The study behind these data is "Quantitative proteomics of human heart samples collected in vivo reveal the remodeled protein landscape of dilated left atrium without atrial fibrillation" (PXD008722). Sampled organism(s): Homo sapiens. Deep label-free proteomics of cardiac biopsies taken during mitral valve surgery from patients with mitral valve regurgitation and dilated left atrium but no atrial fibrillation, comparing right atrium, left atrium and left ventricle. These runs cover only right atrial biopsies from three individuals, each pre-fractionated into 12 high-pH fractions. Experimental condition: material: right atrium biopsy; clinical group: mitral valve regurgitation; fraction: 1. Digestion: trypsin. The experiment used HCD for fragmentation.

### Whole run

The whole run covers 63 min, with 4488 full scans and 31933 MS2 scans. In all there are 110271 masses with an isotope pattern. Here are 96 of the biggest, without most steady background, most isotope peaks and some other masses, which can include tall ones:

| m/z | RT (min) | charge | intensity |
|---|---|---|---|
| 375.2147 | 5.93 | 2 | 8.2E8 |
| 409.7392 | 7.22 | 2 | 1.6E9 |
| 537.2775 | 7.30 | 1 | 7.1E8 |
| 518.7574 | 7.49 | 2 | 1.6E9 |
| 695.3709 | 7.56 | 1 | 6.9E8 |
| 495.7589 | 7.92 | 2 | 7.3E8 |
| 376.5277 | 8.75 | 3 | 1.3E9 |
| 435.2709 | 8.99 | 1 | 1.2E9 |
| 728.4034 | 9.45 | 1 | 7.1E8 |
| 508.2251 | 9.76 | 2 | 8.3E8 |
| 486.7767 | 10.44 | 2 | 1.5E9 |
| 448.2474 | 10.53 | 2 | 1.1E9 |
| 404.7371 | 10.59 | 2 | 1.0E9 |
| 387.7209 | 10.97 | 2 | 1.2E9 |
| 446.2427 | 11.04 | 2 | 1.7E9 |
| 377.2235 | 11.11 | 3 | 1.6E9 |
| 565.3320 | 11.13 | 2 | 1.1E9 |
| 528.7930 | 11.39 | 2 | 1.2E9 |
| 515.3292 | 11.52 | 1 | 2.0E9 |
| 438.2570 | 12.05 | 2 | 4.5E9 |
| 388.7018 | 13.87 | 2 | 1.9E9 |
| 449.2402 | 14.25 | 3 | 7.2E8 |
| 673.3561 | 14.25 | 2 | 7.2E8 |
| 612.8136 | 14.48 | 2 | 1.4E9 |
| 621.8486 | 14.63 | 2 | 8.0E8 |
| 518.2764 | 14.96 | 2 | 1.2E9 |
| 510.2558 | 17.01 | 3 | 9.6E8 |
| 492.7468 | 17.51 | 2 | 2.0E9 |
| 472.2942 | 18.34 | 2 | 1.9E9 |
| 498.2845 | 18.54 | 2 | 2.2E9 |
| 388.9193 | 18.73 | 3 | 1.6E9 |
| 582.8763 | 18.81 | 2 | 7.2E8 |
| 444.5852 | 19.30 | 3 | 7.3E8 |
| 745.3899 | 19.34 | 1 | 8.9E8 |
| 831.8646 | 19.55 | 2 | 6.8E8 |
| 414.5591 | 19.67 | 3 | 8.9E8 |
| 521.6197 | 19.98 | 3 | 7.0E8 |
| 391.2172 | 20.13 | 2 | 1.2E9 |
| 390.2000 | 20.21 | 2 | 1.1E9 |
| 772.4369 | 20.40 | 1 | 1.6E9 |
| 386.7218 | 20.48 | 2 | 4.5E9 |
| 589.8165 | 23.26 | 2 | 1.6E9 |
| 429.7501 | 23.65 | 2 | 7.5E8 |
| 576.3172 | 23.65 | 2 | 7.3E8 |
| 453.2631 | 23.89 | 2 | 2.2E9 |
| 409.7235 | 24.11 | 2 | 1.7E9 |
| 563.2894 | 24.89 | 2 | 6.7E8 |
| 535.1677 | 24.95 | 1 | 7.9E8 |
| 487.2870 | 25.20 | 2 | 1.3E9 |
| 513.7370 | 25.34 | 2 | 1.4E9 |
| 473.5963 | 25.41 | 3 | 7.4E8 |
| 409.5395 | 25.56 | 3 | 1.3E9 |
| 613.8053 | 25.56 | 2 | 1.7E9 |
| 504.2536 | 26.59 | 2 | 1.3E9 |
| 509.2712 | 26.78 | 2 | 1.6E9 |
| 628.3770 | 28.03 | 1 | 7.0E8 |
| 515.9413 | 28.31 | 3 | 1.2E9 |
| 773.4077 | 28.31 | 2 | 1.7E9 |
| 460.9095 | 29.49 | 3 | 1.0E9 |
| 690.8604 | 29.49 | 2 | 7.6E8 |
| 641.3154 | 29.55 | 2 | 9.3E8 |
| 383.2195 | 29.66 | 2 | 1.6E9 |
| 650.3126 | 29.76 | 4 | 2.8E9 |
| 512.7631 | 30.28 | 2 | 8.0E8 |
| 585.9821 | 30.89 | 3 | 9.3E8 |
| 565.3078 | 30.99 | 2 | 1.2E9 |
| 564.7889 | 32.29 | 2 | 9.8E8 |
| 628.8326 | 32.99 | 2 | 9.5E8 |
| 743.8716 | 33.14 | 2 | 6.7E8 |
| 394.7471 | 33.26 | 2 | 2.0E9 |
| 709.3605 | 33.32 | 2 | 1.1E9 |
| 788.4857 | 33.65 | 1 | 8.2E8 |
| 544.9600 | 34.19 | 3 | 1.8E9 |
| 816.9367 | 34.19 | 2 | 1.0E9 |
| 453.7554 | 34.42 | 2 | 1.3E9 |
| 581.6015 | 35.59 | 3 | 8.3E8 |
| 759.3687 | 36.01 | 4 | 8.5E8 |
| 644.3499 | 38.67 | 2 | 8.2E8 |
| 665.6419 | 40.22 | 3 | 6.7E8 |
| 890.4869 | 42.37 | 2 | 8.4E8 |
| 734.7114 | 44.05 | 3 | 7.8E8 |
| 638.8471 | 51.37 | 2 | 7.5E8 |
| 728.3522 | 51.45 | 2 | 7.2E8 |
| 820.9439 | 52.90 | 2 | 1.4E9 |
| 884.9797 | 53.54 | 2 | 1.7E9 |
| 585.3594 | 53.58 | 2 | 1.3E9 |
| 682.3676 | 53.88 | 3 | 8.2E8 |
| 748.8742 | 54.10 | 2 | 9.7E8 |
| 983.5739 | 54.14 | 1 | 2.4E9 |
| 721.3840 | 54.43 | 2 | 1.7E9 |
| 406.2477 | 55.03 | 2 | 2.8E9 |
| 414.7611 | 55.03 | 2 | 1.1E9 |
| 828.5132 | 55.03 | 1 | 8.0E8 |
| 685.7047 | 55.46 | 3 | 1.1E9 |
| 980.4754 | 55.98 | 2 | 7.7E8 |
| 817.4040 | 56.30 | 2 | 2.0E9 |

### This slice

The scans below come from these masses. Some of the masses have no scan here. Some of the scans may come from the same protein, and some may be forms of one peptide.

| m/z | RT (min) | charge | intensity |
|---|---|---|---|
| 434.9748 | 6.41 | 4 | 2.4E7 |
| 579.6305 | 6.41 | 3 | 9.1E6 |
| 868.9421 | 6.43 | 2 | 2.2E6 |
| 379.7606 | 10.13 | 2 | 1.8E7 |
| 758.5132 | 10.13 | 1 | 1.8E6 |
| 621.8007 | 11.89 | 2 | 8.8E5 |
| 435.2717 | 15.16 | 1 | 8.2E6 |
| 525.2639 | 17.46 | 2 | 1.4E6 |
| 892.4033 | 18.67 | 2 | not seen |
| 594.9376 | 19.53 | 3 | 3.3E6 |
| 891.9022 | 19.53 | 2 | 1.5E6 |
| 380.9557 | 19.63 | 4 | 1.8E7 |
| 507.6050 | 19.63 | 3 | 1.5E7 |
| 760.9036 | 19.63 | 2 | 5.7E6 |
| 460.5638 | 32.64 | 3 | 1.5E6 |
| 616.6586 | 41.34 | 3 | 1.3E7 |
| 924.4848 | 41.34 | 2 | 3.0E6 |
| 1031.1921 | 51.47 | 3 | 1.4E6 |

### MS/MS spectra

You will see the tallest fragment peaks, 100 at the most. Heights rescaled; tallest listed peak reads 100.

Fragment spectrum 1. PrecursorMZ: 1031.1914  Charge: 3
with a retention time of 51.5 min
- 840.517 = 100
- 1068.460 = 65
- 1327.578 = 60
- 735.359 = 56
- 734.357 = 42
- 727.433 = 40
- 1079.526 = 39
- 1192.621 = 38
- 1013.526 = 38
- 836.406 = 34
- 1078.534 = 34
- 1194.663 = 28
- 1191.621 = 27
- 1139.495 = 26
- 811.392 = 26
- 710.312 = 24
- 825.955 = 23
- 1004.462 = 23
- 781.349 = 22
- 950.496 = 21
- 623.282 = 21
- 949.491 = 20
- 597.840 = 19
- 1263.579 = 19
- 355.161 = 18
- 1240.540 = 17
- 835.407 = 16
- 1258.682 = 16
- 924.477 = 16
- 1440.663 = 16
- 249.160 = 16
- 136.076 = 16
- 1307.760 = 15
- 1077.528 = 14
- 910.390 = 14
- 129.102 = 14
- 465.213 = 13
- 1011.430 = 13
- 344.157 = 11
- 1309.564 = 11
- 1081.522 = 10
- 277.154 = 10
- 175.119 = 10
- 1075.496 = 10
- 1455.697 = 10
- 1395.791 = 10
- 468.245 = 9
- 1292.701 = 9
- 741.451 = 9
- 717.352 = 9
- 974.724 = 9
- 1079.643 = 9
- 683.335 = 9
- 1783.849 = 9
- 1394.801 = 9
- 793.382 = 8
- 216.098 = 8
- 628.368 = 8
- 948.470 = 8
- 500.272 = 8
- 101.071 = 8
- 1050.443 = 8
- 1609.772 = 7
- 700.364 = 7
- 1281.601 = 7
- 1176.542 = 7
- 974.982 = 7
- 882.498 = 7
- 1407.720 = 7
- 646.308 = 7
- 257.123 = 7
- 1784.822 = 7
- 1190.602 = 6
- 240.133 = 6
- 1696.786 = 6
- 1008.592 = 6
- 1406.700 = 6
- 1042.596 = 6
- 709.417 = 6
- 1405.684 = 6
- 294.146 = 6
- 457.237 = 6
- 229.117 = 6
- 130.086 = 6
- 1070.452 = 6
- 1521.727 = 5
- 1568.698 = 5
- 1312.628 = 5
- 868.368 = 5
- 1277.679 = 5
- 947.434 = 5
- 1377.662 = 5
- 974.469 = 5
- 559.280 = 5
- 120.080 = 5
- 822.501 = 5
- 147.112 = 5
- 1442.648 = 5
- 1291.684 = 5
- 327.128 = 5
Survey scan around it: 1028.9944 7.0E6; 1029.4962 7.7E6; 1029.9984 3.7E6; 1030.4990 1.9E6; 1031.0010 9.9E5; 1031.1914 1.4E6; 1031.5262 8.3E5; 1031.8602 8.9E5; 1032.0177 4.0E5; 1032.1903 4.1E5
Ranking: {"VSLAEKVIPAADLSQQISTAGTEASGTGNM[Oxidation]K as its M+1 isotope": "80%", "VSLAEKVIPAADLSEQISTAGTEASGTGNM[Oxidation]K": "5%"}
Another sequence also explains some of the peaks.
What each peak is under the best match: {"147.11": "y1+ +K", "294.15": "y2+ +M[Oxidation]", "465.21": "y4+ +GN", "623.28": "y6+ +GT", "710.31": "y7+ +S", "781.35": "y8+ +A", "910.39": "y9+ +E", "1011.43": "y10+ +T", "1068.46": "y11+ +G", "1139.50": "y12+ +A", "1240.54": "y13+ +T", "1327.58": "y14+ +S", "1440.66": "y15+ +I", "1696.79": "y17+ +QQ", "500.27": "b5+", "628.37": "b6+ +K", "727.43": "b7+ +V", "840.52": "b8+ +I", "1079.64": "b11+ +PAA", "1194.66": "b12+ +D", "597.84": "b12++", "1307.76": "b13+ +L", "1394.80": "b14+ +S", "825.96": "b16++ +QQ", "882.50": "b17++ +I", "129.10": "y1-H2O+", "130.09": "y1-NH3+", "559.28": "y6-CH4SO+", "717.35": "y8-CH4SO+", "1004.46": "y11-CH4SO+", "1050.44": "y11-H2O+", "1075.50": "y12-CH4SO+", "1176.54": "y13-CH4SO+", "1263.58": "y14-CH4SO+", "1309.56": "y14-H2O+", "709.42": "b7-H2O+", "822.50": "b8-H2O+", "216.10": "int SQ", "229.12": "int DL", "240.13": "int PAA", "257.12": "int QQ", "344.16": "int SQQ", "355.16": "int PAAD", "457.24": "int LSQQ", "468.25": "int PAADL", "101.07": "imm. Q"}

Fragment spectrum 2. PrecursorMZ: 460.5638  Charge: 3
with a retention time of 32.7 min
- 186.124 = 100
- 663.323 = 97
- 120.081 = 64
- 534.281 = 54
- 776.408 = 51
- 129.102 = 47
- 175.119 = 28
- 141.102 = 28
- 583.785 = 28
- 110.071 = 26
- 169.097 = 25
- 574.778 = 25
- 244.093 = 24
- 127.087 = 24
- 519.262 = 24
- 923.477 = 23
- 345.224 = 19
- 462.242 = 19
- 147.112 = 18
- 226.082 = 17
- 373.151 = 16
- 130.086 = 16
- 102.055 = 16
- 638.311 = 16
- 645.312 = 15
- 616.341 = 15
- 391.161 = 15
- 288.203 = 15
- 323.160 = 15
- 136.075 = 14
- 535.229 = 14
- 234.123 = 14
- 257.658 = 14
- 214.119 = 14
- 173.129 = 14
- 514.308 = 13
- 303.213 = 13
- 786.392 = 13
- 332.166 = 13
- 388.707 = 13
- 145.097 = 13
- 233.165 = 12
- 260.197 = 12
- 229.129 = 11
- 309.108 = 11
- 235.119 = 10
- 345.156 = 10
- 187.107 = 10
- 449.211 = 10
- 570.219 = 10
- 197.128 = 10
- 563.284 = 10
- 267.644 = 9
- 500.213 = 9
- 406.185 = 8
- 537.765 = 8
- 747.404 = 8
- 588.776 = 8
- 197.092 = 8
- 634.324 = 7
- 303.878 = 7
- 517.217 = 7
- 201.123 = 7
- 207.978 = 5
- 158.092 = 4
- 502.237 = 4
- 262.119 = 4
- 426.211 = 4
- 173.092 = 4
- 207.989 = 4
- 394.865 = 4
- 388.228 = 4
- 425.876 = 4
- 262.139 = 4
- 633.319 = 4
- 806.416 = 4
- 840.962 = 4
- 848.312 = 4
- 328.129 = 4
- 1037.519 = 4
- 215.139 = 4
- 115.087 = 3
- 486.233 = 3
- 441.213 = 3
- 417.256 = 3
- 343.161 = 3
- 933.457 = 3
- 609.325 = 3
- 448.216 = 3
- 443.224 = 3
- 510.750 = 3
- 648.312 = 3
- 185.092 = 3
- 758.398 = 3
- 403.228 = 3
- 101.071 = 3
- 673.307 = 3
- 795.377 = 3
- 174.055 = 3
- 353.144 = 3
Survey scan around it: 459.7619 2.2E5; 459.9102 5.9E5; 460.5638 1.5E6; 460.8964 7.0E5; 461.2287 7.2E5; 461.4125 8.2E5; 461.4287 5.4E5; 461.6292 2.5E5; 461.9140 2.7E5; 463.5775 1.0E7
Ranking: {"NVENFLEAC[Carbamidomethyl]RK": "99%"}
Protein: Leucine-rich repeat and calponin homology domain-containing protein 1 (LRCH1, Q9Y2L9) (or a close relative)
What each peak is: {"147.11": "y1+ +K", "303.21": "y2+ +R", "534.28": "y4+ +AC[Carbamidomethyl]", "267.64": "y4++", "663.32": "y5+ +E", "332.17": "y5++", "776.41": "y6+ +L", "388.71": "y6++", "923.48": "y7+ +F", "462.24": "y7++", "1037.52": "y8+ +N", "519.26": "y8++", "583.79": "y9++ +E", "633.32": "y10++ +V", "214.12": "b2+ +NV", "343.16": "b3+ +E", "129.10": "y1-H2O+", "130.09": "y1-NH3+", "645.31": "y5-H2O+", "323.16": "y5-H2O++", "758.40": "y6-H2O+", "510.75": "y8-NH3++", "574.78": "y9-H2O++", "197.09": "b2-NH3+", "186.12": "a2+", "226.08": "int EN-H2O", "234.12": "int NF-CO", "244.09": "int EN", "262.12": "int NF", "373.15": "int ENF-H2O", "391.16": "int ENF", "517.22": "int EAC[Carbamidomethyl]R", "102.06": "imm. E", "120.08": "imm. F"}

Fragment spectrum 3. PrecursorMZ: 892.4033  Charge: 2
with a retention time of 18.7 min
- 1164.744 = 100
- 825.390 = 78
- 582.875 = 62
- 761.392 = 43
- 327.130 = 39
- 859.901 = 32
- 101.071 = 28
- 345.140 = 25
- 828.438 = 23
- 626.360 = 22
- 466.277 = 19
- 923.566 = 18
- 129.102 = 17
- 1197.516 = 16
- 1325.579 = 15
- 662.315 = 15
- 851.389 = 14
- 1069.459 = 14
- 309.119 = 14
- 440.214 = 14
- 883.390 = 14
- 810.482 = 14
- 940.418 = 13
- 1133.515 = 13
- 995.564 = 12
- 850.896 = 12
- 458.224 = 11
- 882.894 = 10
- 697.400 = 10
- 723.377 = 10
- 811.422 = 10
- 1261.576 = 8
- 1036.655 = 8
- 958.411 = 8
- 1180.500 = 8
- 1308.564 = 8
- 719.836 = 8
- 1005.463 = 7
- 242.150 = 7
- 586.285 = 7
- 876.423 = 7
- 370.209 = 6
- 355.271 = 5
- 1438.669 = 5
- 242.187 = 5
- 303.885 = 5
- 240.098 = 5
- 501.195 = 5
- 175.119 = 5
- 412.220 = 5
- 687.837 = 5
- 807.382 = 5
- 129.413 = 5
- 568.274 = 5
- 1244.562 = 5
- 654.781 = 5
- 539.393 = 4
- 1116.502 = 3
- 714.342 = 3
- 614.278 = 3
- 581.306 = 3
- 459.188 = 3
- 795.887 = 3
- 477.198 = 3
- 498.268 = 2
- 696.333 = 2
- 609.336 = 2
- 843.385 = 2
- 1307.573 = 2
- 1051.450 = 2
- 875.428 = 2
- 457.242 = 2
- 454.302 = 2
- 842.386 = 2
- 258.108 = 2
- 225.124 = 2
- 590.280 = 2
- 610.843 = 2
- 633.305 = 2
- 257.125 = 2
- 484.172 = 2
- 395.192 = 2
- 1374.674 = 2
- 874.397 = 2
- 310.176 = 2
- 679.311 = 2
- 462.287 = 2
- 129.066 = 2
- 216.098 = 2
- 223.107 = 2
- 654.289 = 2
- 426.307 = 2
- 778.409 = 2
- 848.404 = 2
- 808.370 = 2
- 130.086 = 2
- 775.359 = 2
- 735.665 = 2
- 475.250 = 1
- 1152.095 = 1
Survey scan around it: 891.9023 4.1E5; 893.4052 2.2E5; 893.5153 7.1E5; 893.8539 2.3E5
Ranking: {"ESQLQQEDPM[Oxidation]DRYK as its M+1 isotope": "90%", "ESQLQQEDP[Oxidation]MDRYK as its M+1 isotope": "5%"}
The fragments leave the site open.
Protein: Rab GTPase-activating protein 1-like (RABGAP1L, Q5R372)
What each peak is under the best match: {"310.18": "y2+ +YK", "466.28": "y3+ +R", "581.31": "y4+ +D", "825.39": "y6+ +PM[Oxidation]", "940.42": "y7+ +D", "1069.46": "y8+ +E", "1197.52": "y9+ +Q", "1325.58": "y10+ +Q", "1438.67": "y11+ +L", "719.84": "y11++", "345.14": "b3+ +ESQ", "458.22": "b4+ +L", "586.29": "b5+ +Q", "714.34": "b6+ +Q", "843.39": "b7+ +E", "958.41": "b8+ +D", "129.10": "y1-H2O+", "130.09": "y1-NH3+", "761.39": "y6-CH4SO+", "807.38": "y6-H2O+", "808.37": "y6-NH3+", "876.42": "y7-CH4SO+", "1005.46": "y8-CH4SO+", "1051.45": "y8-H2O+", "1133.52": "y9-CH4SO+", "1180.50": "y9-NH3+", "1261.58": "y10-CH4SO+", "1307.57": "y10-H2O+", "1308.56": "y10-NH3+", "654.29": "y10-H2O++", "654.78": "y10-NH3++", "1374.67": "y11-CH4SO+", "687.84": "y11-CH4SO++", "327.13": "b3-H2O+", "440.21": "b4-H2O+", "568.27": "b5-H2O+", "696.33": "b6-H2O+", "859.90": "precursor-CH4SO++", "882.89": "precursor-H2O++", "883.39": "precursor-NH3++", "370.21": "int QLQ", "457.24": "int SQLQ", "498.27": "int QLQQ", "501.20": "int QQED", "101.07": "imm. Q"}

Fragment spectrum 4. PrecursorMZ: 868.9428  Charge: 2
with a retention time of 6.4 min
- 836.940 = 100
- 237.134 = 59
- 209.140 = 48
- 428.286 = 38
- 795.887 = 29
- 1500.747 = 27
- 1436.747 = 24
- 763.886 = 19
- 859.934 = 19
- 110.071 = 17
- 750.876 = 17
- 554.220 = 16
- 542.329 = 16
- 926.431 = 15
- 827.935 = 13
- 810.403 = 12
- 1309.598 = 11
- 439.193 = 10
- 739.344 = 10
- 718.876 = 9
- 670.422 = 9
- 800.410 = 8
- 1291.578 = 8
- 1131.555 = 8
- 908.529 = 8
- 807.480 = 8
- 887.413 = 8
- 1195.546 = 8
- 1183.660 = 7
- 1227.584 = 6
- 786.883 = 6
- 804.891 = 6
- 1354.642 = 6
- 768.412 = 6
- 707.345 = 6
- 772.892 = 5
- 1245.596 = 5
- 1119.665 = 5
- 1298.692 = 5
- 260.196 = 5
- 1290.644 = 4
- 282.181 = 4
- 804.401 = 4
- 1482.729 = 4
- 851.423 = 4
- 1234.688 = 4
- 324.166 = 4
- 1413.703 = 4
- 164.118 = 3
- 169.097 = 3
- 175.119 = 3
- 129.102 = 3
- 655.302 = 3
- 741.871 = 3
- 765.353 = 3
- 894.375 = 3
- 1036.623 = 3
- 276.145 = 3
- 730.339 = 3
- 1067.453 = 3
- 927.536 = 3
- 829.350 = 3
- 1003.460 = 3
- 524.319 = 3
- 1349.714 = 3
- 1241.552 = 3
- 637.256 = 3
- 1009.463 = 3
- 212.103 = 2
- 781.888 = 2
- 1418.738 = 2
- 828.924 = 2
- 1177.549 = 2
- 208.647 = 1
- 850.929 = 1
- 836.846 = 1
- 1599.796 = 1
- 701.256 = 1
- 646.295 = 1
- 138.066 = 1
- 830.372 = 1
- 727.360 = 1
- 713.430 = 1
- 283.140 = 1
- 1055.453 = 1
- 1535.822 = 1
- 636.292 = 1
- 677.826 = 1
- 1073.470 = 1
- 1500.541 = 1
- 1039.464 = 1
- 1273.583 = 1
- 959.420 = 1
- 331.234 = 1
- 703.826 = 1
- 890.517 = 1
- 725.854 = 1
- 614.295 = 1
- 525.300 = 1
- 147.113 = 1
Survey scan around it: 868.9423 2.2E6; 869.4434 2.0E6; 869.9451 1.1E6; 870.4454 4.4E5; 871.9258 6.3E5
Ranking: {"HVSDDM[Oxidation]KTHKNPALK": "99%"}
Protein: Adenylyl cyclase-associated protein 1 (CAP1, Q01518)
What each peak is: {"147.11": "y1+ +K", "260.20": "y2+ +L", "331.23": "y3+ +A", "428.29": "y4+ +P", "542.33": "y5+ +N", "670.42": "y6+ +K", "807.48": "y7+ +H", "908.53": "y8+ +T", "1036.62": "y9+ +K", "1183.66": "y10+ +M[Oxidation]", "1298.69": "y11+ +D", "1413.70": "y12+ +D", "1500.75": "y13+ +S", "750.88": "y13++", "800.41": "y14++ +V", "237.13": "b2+ +HV", "324.17": "b3+ +S", "439.19": "b4+ +D", "554.22": "b5+ +D", "701.26": "b6+ +M[Oxidation]", "829.35": "b7+ +K", "1067.45": "b9+ +TH", "1195.55": "b10+ +K", "1309.60": "b11+ +N", "655.30": "b11++", "703.83": "b12++ +P", "739.34": "b13++ +A", "795.89": "b14++ +L", "129.10": "y1-H2O+", "525.30": "y5-NH3+", "890.52": "y8-H2O+", "1119.67": "y10-CH4SO+", "1234.69": "y11-CH4SO+", "1349.71": "y12-CH4SO+", "1436.75": "y13-CH4SO+", "1482.73": "y13-H2O+", "718.88": "y13-CH4SO++", "741.87": "y13-H2O++", "1535.82": "y14-CH4SO+", "768.41": "y14-CH4SO++", "637.26": "b6-CH4SO+", "765.35": "b7-CH4SO+", "1003.46": "b9-CH4SO+", "1131.56": "b10-CH4SO+", "1177.55": "b10-H2O+", "1245.60": "b11-CH4SO+", "1291.58": "b11-H2O+", "646.30": "b11-H2O++", "730.34": "b13-H2O++", "786.88": "b14-H2O++", "209.14": "a2+", "1039.46": "a9+", "836.94": "precursor-CH4SO++", "859.93": "precursor-H2O++", "169.10": "int PA", "212.10": "int NP", "282.18": "int PAL", "283.14": "int NPA", "110.07": "imm. H"}

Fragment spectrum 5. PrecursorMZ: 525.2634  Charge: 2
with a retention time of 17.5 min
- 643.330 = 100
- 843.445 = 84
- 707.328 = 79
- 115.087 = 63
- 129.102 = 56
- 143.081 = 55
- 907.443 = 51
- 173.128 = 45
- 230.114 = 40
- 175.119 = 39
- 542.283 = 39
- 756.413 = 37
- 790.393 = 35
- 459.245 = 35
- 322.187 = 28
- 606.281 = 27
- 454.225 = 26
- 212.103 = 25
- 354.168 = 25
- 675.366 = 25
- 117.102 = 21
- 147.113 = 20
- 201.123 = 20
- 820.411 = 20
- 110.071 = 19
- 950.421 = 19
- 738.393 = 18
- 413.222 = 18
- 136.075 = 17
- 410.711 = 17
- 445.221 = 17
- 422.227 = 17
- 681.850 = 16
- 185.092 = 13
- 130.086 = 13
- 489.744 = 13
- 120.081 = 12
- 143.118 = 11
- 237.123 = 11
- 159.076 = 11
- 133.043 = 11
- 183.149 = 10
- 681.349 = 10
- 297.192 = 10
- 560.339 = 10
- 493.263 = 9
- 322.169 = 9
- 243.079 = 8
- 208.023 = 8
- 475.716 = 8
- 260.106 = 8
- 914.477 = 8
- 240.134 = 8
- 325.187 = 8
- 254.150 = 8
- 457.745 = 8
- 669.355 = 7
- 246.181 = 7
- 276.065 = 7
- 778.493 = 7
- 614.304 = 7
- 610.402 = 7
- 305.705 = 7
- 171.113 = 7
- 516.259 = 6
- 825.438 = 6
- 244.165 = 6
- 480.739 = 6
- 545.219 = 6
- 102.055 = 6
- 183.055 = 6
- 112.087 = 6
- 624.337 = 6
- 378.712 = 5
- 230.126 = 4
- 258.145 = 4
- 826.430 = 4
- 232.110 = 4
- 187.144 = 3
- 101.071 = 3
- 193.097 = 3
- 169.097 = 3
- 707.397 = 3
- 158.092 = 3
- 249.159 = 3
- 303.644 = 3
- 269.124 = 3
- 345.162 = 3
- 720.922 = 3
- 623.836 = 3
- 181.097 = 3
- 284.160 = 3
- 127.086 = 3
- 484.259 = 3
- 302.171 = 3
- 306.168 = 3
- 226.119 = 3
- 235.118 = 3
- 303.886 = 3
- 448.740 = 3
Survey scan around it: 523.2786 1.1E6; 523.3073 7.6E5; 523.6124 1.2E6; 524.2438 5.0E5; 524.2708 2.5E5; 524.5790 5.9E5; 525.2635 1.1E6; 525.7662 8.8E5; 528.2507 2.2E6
Ranking: {"AASLTM[Oxidation]HFR": "99%"}
Protein: Synemin (SYNM, O15061)
What each peak is: {"175.12": "y1+ +R", "322.19": "y2+ +F", "459.25": "y3+ +H", "606.28": "y4+ +M[Oxidation]", "303.64": "y4++", "707.33": "y5+ +T", "354.17": "y5++", "820.41": "y6+ +L", "410.71": "y6++", "907.44": "y7+ +S", "454.23": "y7++", "489.74": "y8++ +A", "143.08": "b2+ +AA", "230.11": "b3+ +S", "158.09": "y1-NH3+", "542.28": "y4-CH4SO+", "643.33": "y5-CH4SO+", "322.17": "y5-CH4SO++", "345.16": "y5-H2O++", "756.41": "y6-CH4SO+", "378.71": "y6-CH4SO++", "843.45": "y7-CH4SO+", "422.23": "y7-CH4SO++", "445.22": "y7-H2O++", "914.48": "y8-CH4SO+", "457.75": "y8-CH4SO++", "480.74": "y8-H2O++", "212.10": "b3-H2O+", "325.19": "b4-H2O+", "115.09": "a2+", "493.26": "precursor-CH4SO++", "516.26": "precursor-H2O++", "284.16": "int SLT-H2O", "302.17": "int SLT", "110.07": "imm. H", "112.09": "imm. R-NH3", "120.08": "imm. F"}

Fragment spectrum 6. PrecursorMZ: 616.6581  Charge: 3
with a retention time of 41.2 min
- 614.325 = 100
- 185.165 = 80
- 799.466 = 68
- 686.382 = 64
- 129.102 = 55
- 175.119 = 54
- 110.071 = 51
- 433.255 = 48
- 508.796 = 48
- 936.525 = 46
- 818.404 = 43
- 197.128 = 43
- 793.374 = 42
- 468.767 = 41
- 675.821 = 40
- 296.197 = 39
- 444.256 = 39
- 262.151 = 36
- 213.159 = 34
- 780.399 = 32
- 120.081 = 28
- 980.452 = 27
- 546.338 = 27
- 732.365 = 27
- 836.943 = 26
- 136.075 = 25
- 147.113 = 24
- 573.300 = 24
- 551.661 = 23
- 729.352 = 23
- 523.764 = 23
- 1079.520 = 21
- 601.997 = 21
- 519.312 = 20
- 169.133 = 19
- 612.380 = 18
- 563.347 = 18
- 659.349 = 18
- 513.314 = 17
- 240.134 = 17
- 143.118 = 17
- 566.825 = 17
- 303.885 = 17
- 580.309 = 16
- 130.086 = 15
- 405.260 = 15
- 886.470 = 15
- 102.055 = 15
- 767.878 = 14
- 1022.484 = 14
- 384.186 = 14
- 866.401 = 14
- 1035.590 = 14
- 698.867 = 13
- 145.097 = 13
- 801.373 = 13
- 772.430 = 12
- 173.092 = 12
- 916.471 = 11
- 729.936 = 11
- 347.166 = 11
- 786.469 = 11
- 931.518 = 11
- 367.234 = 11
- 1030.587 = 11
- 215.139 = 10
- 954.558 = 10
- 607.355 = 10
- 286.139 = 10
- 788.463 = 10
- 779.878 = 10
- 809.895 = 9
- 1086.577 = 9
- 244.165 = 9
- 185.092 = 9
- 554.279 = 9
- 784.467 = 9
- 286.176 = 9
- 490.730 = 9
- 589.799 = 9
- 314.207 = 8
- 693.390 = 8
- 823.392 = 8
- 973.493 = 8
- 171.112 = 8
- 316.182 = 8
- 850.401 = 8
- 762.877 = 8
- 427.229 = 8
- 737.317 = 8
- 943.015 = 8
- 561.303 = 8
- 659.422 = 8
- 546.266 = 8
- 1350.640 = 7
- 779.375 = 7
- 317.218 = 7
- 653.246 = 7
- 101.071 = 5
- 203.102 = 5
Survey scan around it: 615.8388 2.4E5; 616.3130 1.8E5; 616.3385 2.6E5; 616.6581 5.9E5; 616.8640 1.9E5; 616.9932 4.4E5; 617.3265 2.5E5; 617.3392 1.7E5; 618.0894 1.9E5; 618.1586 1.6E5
Ranking: {"LVTAIGDVVNHDPAVGDR": "99%"}
Protein: Glycogen phosphorylase, muscle form (PYGM, P11217)
What each peak is: {"175.12": "y1+ +R", "347.17": "y3+ +GD", "614.33": "y6+ +PAV", "729.35": "y7+ +D", "980.45": "y9+ +NH", "490.73": "y9++", "1079.52": "y10+ +V", "589.80": "y11++ +V", "1350.64": "y13+ +GD", "675.82": "y13++", "732.37": "y14++ +I", "767.88": "y15++ +A", "818.40": "y16++ +T", "213.16": "b2+ +LV", "314.21": "b3+ +T", "809.90": "y16-NH3++", "296.20": "b3-H2O+", "367.23": "b4-H2O+", "185.17": "a2+", "286.14": "int IGD", "286.18": "int TAI", "110.07": "imm. H"}

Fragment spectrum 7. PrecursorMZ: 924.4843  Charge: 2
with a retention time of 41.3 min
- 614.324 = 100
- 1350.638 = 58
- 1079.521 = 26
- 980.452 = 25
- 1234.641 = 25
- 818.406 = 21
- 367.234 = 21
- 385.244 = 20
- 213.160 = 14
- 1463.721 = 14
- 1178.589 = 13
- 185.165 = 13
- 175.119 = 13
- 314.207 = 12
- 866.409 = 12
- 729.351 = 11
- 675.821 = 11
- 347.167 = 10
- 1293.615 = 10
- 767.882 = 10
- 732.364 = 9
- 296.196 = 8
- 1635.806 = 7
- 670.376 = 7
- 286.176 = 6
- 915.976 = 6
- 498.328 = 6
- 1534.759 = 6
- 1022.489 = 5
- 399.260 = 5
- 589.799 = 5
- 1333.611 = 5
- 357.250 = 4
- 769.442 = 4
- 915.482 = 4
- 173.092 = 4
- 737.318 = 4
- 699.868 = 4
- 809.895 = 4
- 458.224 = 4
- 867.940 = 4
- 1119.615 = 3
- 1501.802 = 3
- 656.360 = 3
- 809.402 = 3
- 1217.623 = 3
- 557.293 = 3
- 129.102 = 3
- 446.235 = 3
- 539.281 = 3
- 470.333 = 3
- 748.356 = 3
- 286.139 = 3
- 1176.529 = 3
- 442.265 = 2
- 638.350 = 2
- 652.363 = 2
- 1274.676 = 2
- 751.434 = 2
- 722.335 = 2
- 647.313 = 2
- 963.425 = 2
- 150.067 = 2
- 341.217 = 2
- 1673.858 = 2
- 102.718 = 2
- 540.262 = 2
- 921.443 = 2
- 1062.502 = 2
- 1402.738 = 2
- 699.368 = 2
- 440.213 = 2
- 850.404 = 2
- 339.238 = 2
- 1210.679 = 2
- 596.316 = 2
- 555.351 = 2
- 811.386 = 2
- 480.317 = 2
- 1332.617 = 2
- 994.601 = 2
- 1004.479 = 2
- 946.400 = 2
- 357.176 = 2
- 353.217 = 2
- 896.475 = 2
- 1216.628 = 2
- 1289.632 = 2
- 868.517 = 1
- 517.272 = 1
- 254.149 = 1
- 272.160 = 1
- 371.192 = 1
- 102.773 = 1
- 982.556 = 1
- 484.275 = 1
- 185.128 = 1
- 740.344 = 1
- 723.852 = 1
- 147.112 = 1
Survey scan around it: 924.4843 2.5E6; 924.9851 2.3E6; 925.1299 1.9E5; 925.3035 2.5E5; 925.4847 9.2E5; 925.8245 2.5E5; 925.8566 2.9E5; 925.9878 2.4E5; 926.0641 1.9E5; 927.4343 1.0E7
Same neutral mass as scan 6, at another charge and at about the same time. Recurring here: scan 6's y9+, y10+, y11++, y13+, y13++, y14++, y15++ and y16++.
Ranking: {"LVTAIGDVVNHDPAVGDR": "99%"}
Protein: Glycogen phosphorylase, muscle form (PYGM, P11217)
What each peak is: {"175.12": "y1+ +R", "347.17": "y3+ +GD", "446.24": "y4+ +V", "517.27": "y5+ +A", "614.32": "y6+ +P", "729.35": "y7+ +D", "866.41": "y8+ +H", "980.45": "y9+ +N", "1079.52": "y10+ +V", "540.26": "y10++", "1178.59": "y11+ +V", "589.80": "y11++", "1293.62": "y12+ +D", "647.31": "y12++", "1350.64": "y13+ +G", "675.82": "y13++", "1463.72": "y14+ +I", "732.36": "y14++", "1534.76": "y15+ +A", "767.88": "y15++", "1635.81": "y16+ +T", "818.41": "y16++", "867.94": "y17++ +V", "213.16": "b2+ +LV", "314.21": "b3+ +T", "385.24": "b4+ +A", "498.33": "b5+ +I", "555.35": "b6+ +G", "670.38": "b7+ +D", "769.44": "b8+ +V", "868.52": "b9+ +V", "982.56": "b10+ +N", "1119.62": "b11+ +H", "1234.64": "b12+ +D", "1402.74": "b14+ +PA", "1501.80": "b15+ +V", "1673.86": "b17+ +GD", "596.32": "y6-H2O+", "963.43": "y9-NH3+", "1062.50": "y10-NH3+", "1332.62": "y13-H2O+", "1333.61": "y13-NH3+", "723.85": "y14-NH3++", "809.40": "y16-H2O++", "809.90": "y16-NH3++", "296.20": "b3-H2O+", "367.23": "b4-H2O+", "480.32": "b5-H2O+", "652.36": "b7-H2O+", "751.43": "b8-H2O+", "1216.63": "b12-H2O+", "1217.62": "b12-NH3+", "185.17": "a2+", "357.25": "a4+", "470.33": "a5+", "915.48": "precursor-H2O++", "915.98": "precursor-NH3++", "173.09": "int TA", "185.13": "int AI", "254.15": "int VTA-H2O", "272.16": "int VTA", "286.14": "int IGD", "286.18": "int TAI", "357.18": "int AIGD", "371.19": "int GDVV", "440.21": "int PAVGD"}

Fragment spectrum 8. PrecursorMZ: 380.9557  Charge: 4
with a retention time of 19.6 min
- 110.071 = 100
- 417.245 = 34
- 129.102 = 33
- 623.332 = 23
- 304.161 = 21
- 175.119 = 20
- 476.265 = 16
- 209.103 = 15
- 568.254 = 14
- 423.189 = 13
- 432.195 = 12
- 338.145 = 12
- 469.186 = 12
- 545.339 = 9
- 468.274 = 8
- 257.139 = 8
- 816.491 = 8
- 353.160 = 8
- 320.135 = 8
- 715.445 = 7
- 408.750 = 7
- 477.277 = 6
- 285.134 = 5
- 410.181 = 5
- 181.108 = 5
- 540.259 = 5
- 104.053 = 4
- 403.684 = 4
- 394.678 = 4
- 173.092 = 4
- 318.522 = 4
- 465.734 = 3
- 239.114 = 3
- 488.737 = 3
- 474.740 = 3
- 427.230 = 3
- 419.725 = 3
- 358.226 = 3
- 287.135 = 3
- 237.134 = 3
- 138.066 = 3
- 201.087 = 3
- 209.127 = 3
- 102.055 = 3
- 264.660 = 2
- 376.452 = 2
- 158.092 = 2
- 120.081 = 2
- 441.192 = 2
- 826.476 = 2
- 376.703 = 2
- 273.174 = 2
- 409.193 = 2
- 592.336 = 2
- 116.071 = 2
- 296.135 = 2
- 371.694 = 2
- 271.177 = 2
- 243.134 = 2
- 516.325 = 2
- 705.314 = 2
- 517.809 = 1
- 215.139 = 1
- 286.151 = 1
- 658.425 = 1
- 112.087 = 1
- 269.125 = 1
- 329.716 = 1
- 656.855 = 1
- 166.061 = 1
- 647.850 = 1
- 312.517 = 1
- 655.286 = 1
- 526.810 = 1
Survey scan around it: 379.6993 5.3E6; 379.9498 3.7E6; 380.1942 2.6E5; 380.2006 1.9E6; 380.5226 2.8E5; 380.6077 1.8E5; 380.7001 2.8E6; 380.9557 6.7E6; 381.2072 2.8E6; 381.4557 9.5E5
Ranking: {"HAEMVHTGLKLER": "99%"}
Protein: Adenylyl cyclase-associated protein 1 (CAP1, Q01518)
What each peak is: {"175.12": "y1+ +R", "304.16": "y2+ +E", "417.25": "y3+ +L", "209.13": "y3++", "545.34": "y4+ +K", "273.17": "y4++", "658.43": "y5+ +L", "329.72": "y5++", "715.45": "y6+ +G", "358.23": "y6++", "816.49": "y7+ +T", "408.75": "y7++", "477.28": "y8++ +H", "318.52": "y8+++", "526.81": "y9++ +V", "592.34": "y10++ +M", "656.86": "y11++ +E", "209.10": "b2+ +HA", "338.15": "b3+ +E", "469.19": "b4+ +M", "568.25": "b5+ +V", "705.31": "b6+ +H", "353.16": "b6++", "403.68": "b7++ +T", "432.20": "b8++ +G", "488.74": "b9++ +L", "158.09": "y1-NH3+", "286.15": "y2-H2O+", "287.14": "y2-NH3+", "264.66": "y4-NH3++", "468.27": "y8-H2O++", "517.81": "y9-H2O++", "647.85": "y11-H2O++", "320.14": "b3-H2O+", "394.68": "b7-H2O++", "423.19": "b8-H2O++", "181.11": "a2+", "441.19": "a4+", "540.26": "a5+", "376.45": "precursor-H2O++++", "173.09": "int AE-CO", "201.09": "int AE", "215.14": "int LE-CO", "237.13": "int VH", "239.11": "int HT", "243.13": "int LE", "296.14": "int HTG", "102.06": "imm. E", "104.05": "imm. M", "110.07": "imm. H", "112.09": "imm. R-NH3", "376.70": "precursor-H2O++++ isotope"}

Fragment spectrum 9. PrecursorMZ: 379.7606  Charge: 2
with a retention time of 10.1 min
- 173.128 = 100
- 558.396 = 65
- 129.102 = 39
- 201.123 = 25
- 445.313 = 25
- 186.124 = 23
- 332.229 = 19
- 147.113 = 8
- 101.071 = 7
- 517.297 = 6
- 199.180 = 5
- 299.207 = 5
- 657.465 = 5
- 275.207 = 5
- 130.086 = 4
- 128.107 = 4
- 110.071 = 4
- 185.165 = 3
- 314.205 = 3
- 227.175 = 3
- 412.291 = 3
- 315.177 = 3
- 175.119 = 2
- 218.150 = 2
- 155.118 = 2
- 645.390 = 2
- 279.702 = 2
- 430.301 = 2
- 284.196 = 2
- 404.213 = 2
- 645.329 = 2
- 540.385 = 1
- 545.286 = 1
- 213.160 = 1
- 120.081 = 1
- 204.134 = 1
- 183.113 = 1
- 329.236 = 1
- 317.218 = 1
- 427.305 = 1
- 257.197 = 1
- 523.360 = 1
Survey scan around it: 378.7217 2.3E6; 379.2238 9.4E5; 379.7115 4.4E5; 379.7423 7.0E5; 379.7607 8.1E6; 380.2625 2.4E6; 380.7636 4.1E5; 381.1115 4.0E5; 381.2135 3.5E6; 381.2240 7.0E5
Ranking: {"TVILGKK": "99%"}
Protein: Synemin (SYNM, O15061)
What each peak is: {"147.11": "y1+ +K", "275.21": "y2+ +K", "332.23": "y3+ +G", "445.31": "y4+ +L", "558.40": "y5+ +I", "279.70": "y5++", "657.47": "y6+ +V", "329.24": "y6++", "201.12": "b2+ +TV", "314.21": "b3+ +I", "129.10": "y1-H2O+", "130.09": "y1-NH3+", "257.20": "y2-H2O+", "427.31": "y4-H2O+", "183.11": "b2-H2O+", "173.13": "a2+", "185.17": "int VI-CO", "186.12": "int GK", "199.18": "int IL-CO", "213.16": "int VI", "227.18": "int IL", "284.20": "int ILG", "299.21": "int LGK", "412.29": "int ILGK"}

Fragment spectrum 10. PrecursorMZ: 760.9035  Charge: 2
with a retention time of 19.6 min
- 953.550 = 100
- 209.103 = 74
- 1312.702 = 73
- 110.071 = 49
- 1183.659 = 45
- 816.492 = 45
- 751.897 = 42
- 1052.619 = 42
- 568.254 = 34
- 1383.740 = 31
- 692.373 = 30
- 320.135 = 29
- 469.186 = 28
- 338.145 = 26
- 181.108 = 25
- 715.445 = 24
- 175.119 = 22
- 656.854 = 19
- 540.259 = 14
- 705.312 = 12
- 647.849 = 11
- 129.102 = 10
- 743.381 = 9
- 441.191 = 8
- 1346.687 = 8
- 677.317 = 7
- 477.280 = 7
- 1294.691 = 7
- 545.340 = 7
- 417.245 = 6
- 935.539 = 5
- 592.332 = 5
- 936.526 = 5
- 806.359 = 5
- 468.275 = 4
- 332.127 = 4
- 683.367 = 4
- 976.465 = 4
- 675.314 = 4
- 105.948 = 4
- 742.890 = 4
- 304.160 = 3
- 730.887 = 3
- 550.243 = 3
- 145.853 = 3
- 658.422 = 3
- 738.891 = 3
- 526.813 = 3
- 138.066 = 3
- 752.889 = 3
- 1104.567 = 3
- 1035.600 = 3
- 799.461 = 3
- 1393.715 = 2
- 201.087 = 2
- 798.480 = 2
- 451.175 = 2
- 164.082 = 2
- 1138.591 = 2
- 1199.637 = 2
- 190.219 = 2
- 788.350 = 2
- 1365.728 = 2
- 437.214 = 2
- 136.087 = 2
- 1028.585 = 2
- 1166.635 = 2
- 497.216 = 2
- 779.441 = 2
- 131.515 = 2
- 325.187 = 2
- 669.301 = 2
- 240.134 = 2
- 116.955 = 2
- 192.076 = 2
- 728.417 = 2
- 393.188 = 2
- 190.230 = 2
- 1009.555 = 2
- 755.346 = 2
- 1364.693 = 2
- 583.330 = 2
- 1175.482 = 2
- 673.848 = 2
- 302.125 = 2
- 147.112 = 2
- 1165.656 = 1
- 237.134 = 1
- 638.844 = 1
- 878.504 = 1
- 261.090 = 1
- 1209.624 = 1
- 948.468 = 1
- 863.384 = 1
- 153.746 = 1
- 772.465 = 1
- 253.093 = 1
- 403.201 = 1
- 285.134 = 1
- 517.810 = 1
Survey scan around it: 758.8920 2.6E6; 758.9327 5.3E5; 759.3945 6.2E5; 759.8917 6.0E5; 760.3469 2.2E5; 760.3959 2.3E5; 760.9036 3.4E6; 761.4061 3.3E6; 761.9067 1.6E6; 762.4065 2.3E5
The same neutral mass as scan 8, in a different charge state and at about the same time. Shared peaks include that scan's y4+, y5+, y6+, y7+, y8++, y9++, y10++ and y11++.
Ranking: {"HAEMVHTGLKLER": "99%"}
Protein: Adenylyl cyclase-associated protein 1 (CAP1, Q01518)
What each peak is: {"175.12": "y1+ +R", "304.16": "y2+ +E", "417.25": "y3+ +L", "545.34": "y4+ +K", "658.42": "y5+ +L", "715.45": "y6+ +G", "816.49": "y7+ +T", "953.55": "y8+ +H", "477.28": "y8++", "1052.62": "y9+ +V", "526.81": "y9++", "1183.66": "y10+ +M", "592.33": "y10++", "1312.70": "y11+ +E", "656.85": "y11++", "1383.74": "y12+ +A", "692.37": "y12++", "209.10": "b2+ +HA", "338.15": "b3+ +E", "469.19": "b4+ +M", "568.25": "b5+ +V", "705.31": "b6+ +H", "806.36": "b7+ +T", "863.38": "b8+ +G", "976.47": "b9+ +L", "1104.57": "b10+ +K", "1346.69": "b12+ +LE", "673.85": "b12++", "798.48": "y7-H2O+", "799.46": "y7-NH3+", "935.54": "y8-H2O+", "936.53": "y8-NH3+", "468.28": "y8-H2O++", "1035.60": "y9-NH3+", "517.81": "y9-H2O++", "1165.66": "y10-H2O+", "1166.64": "y10-NH3+", "583.33": "y10-H2O++", "1294.69": "y11-H2O+", "647.85": "y11-H2O++", "1365.73": "y12-H2O+", "683.37": "y12-H2O++", "320.14": "b3-H2O+", "451.18": "b4-H2O+", "550.24": "b5-H2O+", "788.35": "b7-H2O+", "1199.64": "b11-H2O+", "181.11": "a2+", "441.19": "a4+", "540.26": "a5+", "677.32": "a6+", "948.47": "a9+", "751.90": "precursor-H2O++", "201.09": "int AE", "237.13": "int VH", "261.09": "int EM", "332.13": "int AEM", "497.22": "int EMVH", "110.07": "imm. H"}

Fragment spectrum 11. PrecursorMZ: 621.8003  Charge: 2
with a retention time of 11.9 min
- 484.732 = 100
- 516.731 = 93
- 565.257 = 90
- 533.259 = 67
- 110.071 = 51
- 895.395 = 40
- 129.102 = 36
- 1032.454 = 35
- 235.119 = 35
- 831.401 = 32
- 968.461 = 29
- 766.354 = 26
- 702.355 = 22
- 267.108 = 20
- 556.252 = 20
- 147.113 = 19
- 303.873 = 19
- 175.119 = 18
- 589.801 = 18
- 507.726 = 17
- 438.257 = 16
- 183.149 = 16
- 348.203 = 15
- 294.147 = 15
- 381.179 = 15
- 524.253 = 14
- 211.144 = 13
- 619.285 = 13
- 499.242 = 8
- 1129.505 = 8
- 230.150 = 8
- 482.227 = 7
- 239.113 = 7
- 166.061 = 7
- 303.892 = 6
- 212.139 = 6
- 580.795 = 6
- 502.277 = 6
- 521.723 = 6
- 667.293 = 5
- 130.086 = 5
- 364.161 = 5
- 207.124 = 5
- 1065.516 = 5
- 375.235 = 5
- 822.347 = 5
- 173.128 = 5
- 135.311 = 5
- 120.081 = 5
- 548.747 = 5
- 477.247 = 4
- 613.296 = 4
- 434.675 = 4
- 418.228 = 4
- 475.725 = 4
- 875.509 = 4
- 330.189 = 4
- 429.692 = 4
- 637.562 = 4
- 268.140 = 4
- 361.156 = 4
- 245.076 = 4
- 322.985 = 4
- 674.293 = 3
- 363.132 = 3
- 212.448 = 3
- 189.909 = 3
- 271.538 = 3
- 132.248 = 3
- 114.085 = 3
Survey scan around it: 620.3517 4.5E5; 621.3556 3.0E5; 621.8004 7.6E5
Ranking: {"IPHEFHTSM[Oxidation]K": "99%"}
Protein: Synemin (SYNM, O15061)
What each peak is: {"147.11": "y1+ +K", "294.15": "y2+ +M[Oxidation]", "381.18": "y3+ +S", "482.23": "y4+ +T", "619.29": "y5+ +H", "766.35": "y6+ +F", "895.40": "y7+ +E", "1032.45": "y8+ +H", "516.73": "y8++", "1129.51": "y9+ +P", "565.26": "y9++", "211.14": "b2+ +IP", "348.20": "b3+ +H", "477.25": "b4+ +E", "548.75": "b9++", "129.10": "y1-H2O+", "130.09": "y1-NH3+", "230.15": "y2-CH4SO+", "418.23": "y4-CH4SO+", "702.36": "y6-CH4SO+", "831.40": "y7-CH4SO+", "968.46": "y8-CH4SO+", "484.73": "y8-CH4SO++", "507.73": "y8-H2O++", "1065.52": "y9-CH4SO+", "533.26": "y9-CH4SO++", "556.25": "y9-H2O++", "330.19": "b3-H2O+", "183.15": "a2+", "589.80": "precursor-CH4SO++", "207.12": "int PH-CO", "235.12": "int PH", "239.11": "int HT", "267.11": "int HE", "364.16": "int PHE", "110.07": "imm. H", "120.08": "imm. F"}

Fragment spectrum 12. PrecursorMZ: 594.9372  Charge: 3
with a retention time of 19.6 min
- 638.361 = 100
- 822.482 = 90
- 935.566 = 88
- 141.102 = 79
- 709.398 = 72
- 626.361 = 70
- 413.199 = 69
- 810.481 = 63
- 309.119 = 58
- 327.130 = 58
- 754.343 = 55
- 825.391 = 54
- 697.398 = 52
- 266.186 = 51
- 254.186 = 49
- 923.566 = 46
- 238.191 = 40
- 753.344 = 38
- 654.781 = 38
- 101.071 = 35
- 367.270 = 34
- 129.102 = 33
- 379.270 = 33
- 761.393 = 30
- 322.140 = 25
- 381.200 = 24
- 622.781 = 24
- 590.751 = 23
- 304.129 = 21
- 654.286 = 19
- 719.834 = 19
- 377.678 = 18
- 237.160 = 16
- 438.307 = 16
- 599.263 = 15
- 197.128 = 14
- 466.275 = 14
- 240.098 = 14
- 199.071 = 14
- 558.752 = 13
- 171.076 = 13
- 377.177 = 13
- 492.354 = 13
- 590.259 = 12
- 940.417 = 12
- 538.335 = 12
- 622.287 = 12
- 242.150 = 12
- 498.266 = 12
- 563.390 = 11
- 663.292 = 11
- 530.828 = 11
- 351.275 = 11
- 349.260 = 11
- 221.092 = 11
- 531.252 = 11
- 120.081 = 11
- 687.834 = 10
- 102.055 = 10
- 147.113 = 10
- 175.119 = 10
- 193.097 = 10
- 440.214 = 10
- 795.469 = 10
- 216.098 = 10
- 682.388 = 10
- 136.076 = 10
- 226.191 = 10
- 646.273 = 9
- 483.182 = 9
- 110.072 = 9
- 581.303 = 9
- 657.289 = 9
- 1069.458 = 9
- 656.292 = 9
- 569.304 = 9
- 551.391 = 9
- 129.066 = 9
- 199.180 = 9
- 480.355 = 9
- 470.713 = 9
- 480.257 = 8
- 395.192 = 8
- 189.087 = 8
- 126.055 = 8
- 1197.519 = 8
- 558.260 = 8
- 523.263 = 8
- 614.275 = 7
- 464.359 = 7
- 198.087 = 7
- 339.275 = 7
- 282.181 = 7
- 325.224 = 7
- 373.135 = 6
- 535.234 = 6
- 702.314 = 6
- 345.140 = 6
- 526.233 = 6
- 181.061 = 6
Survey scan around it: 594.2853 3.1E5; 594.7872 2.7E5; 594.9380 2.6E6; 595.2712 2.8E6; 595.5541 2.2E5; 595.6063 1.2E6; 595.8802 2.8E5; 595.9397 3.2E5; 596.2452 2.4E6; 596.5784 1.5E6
Ranking: {"ESQLQQEDPM[Oxidation]DRYK": "99%"}
Protein: Rab GTPase-activating protein 1-like (RABGAP1L, Q5R372)
What each peak is: {"147.11": "y1+ +K", "466.28": "y3+ +RY", "581.30": "y4+ +D", "825.39": "y6+ +PM[Oxidation]", "413.20": "y6++", "940.42": "y7+ +D", "470.71": "y7++", "1069.46": "y8+ +E", "535.23": "y8++", "1197.52": "y9+ +Q", "599.26": "y9++", "663.29": "y10++ +Q", "719.83": "y11++ +L", "345.14": "b3+ +ESQ", "129.10": "y1-H2O+", "761.39": "y6-CH4SO+", "381.20": "y6-CH4SO++", "526.23": "y8-H2O++", "590.26": "y9-H2O++", "590.75": "y9-NH3++", "654.29": "y10-H2O++", "654.78": "y10-NH3++", "687.83": "y11-CH4SO++", "199.07": "b2-H2O+", "327.13": "b3-H2O+", "440.21": "b4-H2O+", "102.06": "a1+", "189.09": "a2+", "373.14": "int QED", "498.27": "int QLQQ", "101.07": "imm. Q", "136.08": "imm. Y"}

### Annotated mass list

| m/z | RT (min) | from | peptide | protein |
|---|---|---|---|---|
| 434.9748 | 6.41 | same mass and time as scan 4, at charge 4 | HVSDDM[Oxidation]KTHKNPALK | CAP1 |
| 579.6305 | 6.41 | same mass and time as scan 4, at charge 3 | HVSDDM[Oxidation]KTHKNPALK | CAP1 |
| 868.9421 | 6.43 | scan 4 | HVSDDM[Oxidation]KTHKNPALK | CAP1 |
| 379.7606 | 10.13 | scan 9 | TVILGKK | SYNM |
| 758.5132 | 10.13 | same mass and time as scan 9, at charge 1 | TVILGKK | SYNM |
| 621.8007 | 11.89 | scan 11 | IPHEFHTSM[Oxidation]K | SYNM |
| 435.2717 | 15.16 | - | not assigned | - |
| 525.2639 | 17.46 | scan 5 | AASLTM[Oxidation]HFR | SYNM |
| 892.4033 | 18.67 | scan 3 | ESQLQQEDPM[Oxidation]DRYK as its M+1 isotope (site uncertain) | RABGAP1L |
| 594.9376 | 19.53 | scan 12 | ESQLQQEDPM[Oxidation]DRYK | RABGAP1L |
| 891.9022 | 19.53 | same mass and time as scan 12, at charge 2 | ESQLQQEDPM[Oxidation]DRYK | RABGAP1L |
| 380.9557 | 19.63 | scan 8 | HAEMVHTGLKLER | CAP1 |
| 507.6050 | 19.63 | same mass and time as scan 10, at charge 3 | HAEMVHTGLKLER | CAP1 |
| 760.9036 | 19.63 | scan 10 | HAEMVHTGLKLER | CAP1 |
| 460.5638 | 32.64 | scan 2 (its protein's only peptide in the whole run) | NVENFLEAC[Carbamidomethyl]RK | LRCH1 (or a close relative) (rests on one peptide) |
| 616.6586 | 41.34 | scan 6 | LVTAIGDVVNHDPAVGDR | PYGM |
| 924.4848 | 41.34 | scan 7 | LVTAIGDVVNHDPAVGDR | PYGM |
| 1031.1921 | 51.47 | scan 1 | VSLAEKVIPAADLSQQISTAGTEASGTGNM[Oxidation]K as its M+1 isotope (uncertain) | - |

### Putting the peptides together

- Scans 4, 8 and 10: 2 peptides of Adenylyl cyclase-associated protein 1 (CAP1, Q01518). These scans cover residues 72-84 and 273-287 of its 475 residues.
- Scans 5, 9 and 11: 3 peptides of Synemin (SYNM, O15061). These scans cover residues 159-167, 493-499 and 929-938 of its 1565 residues.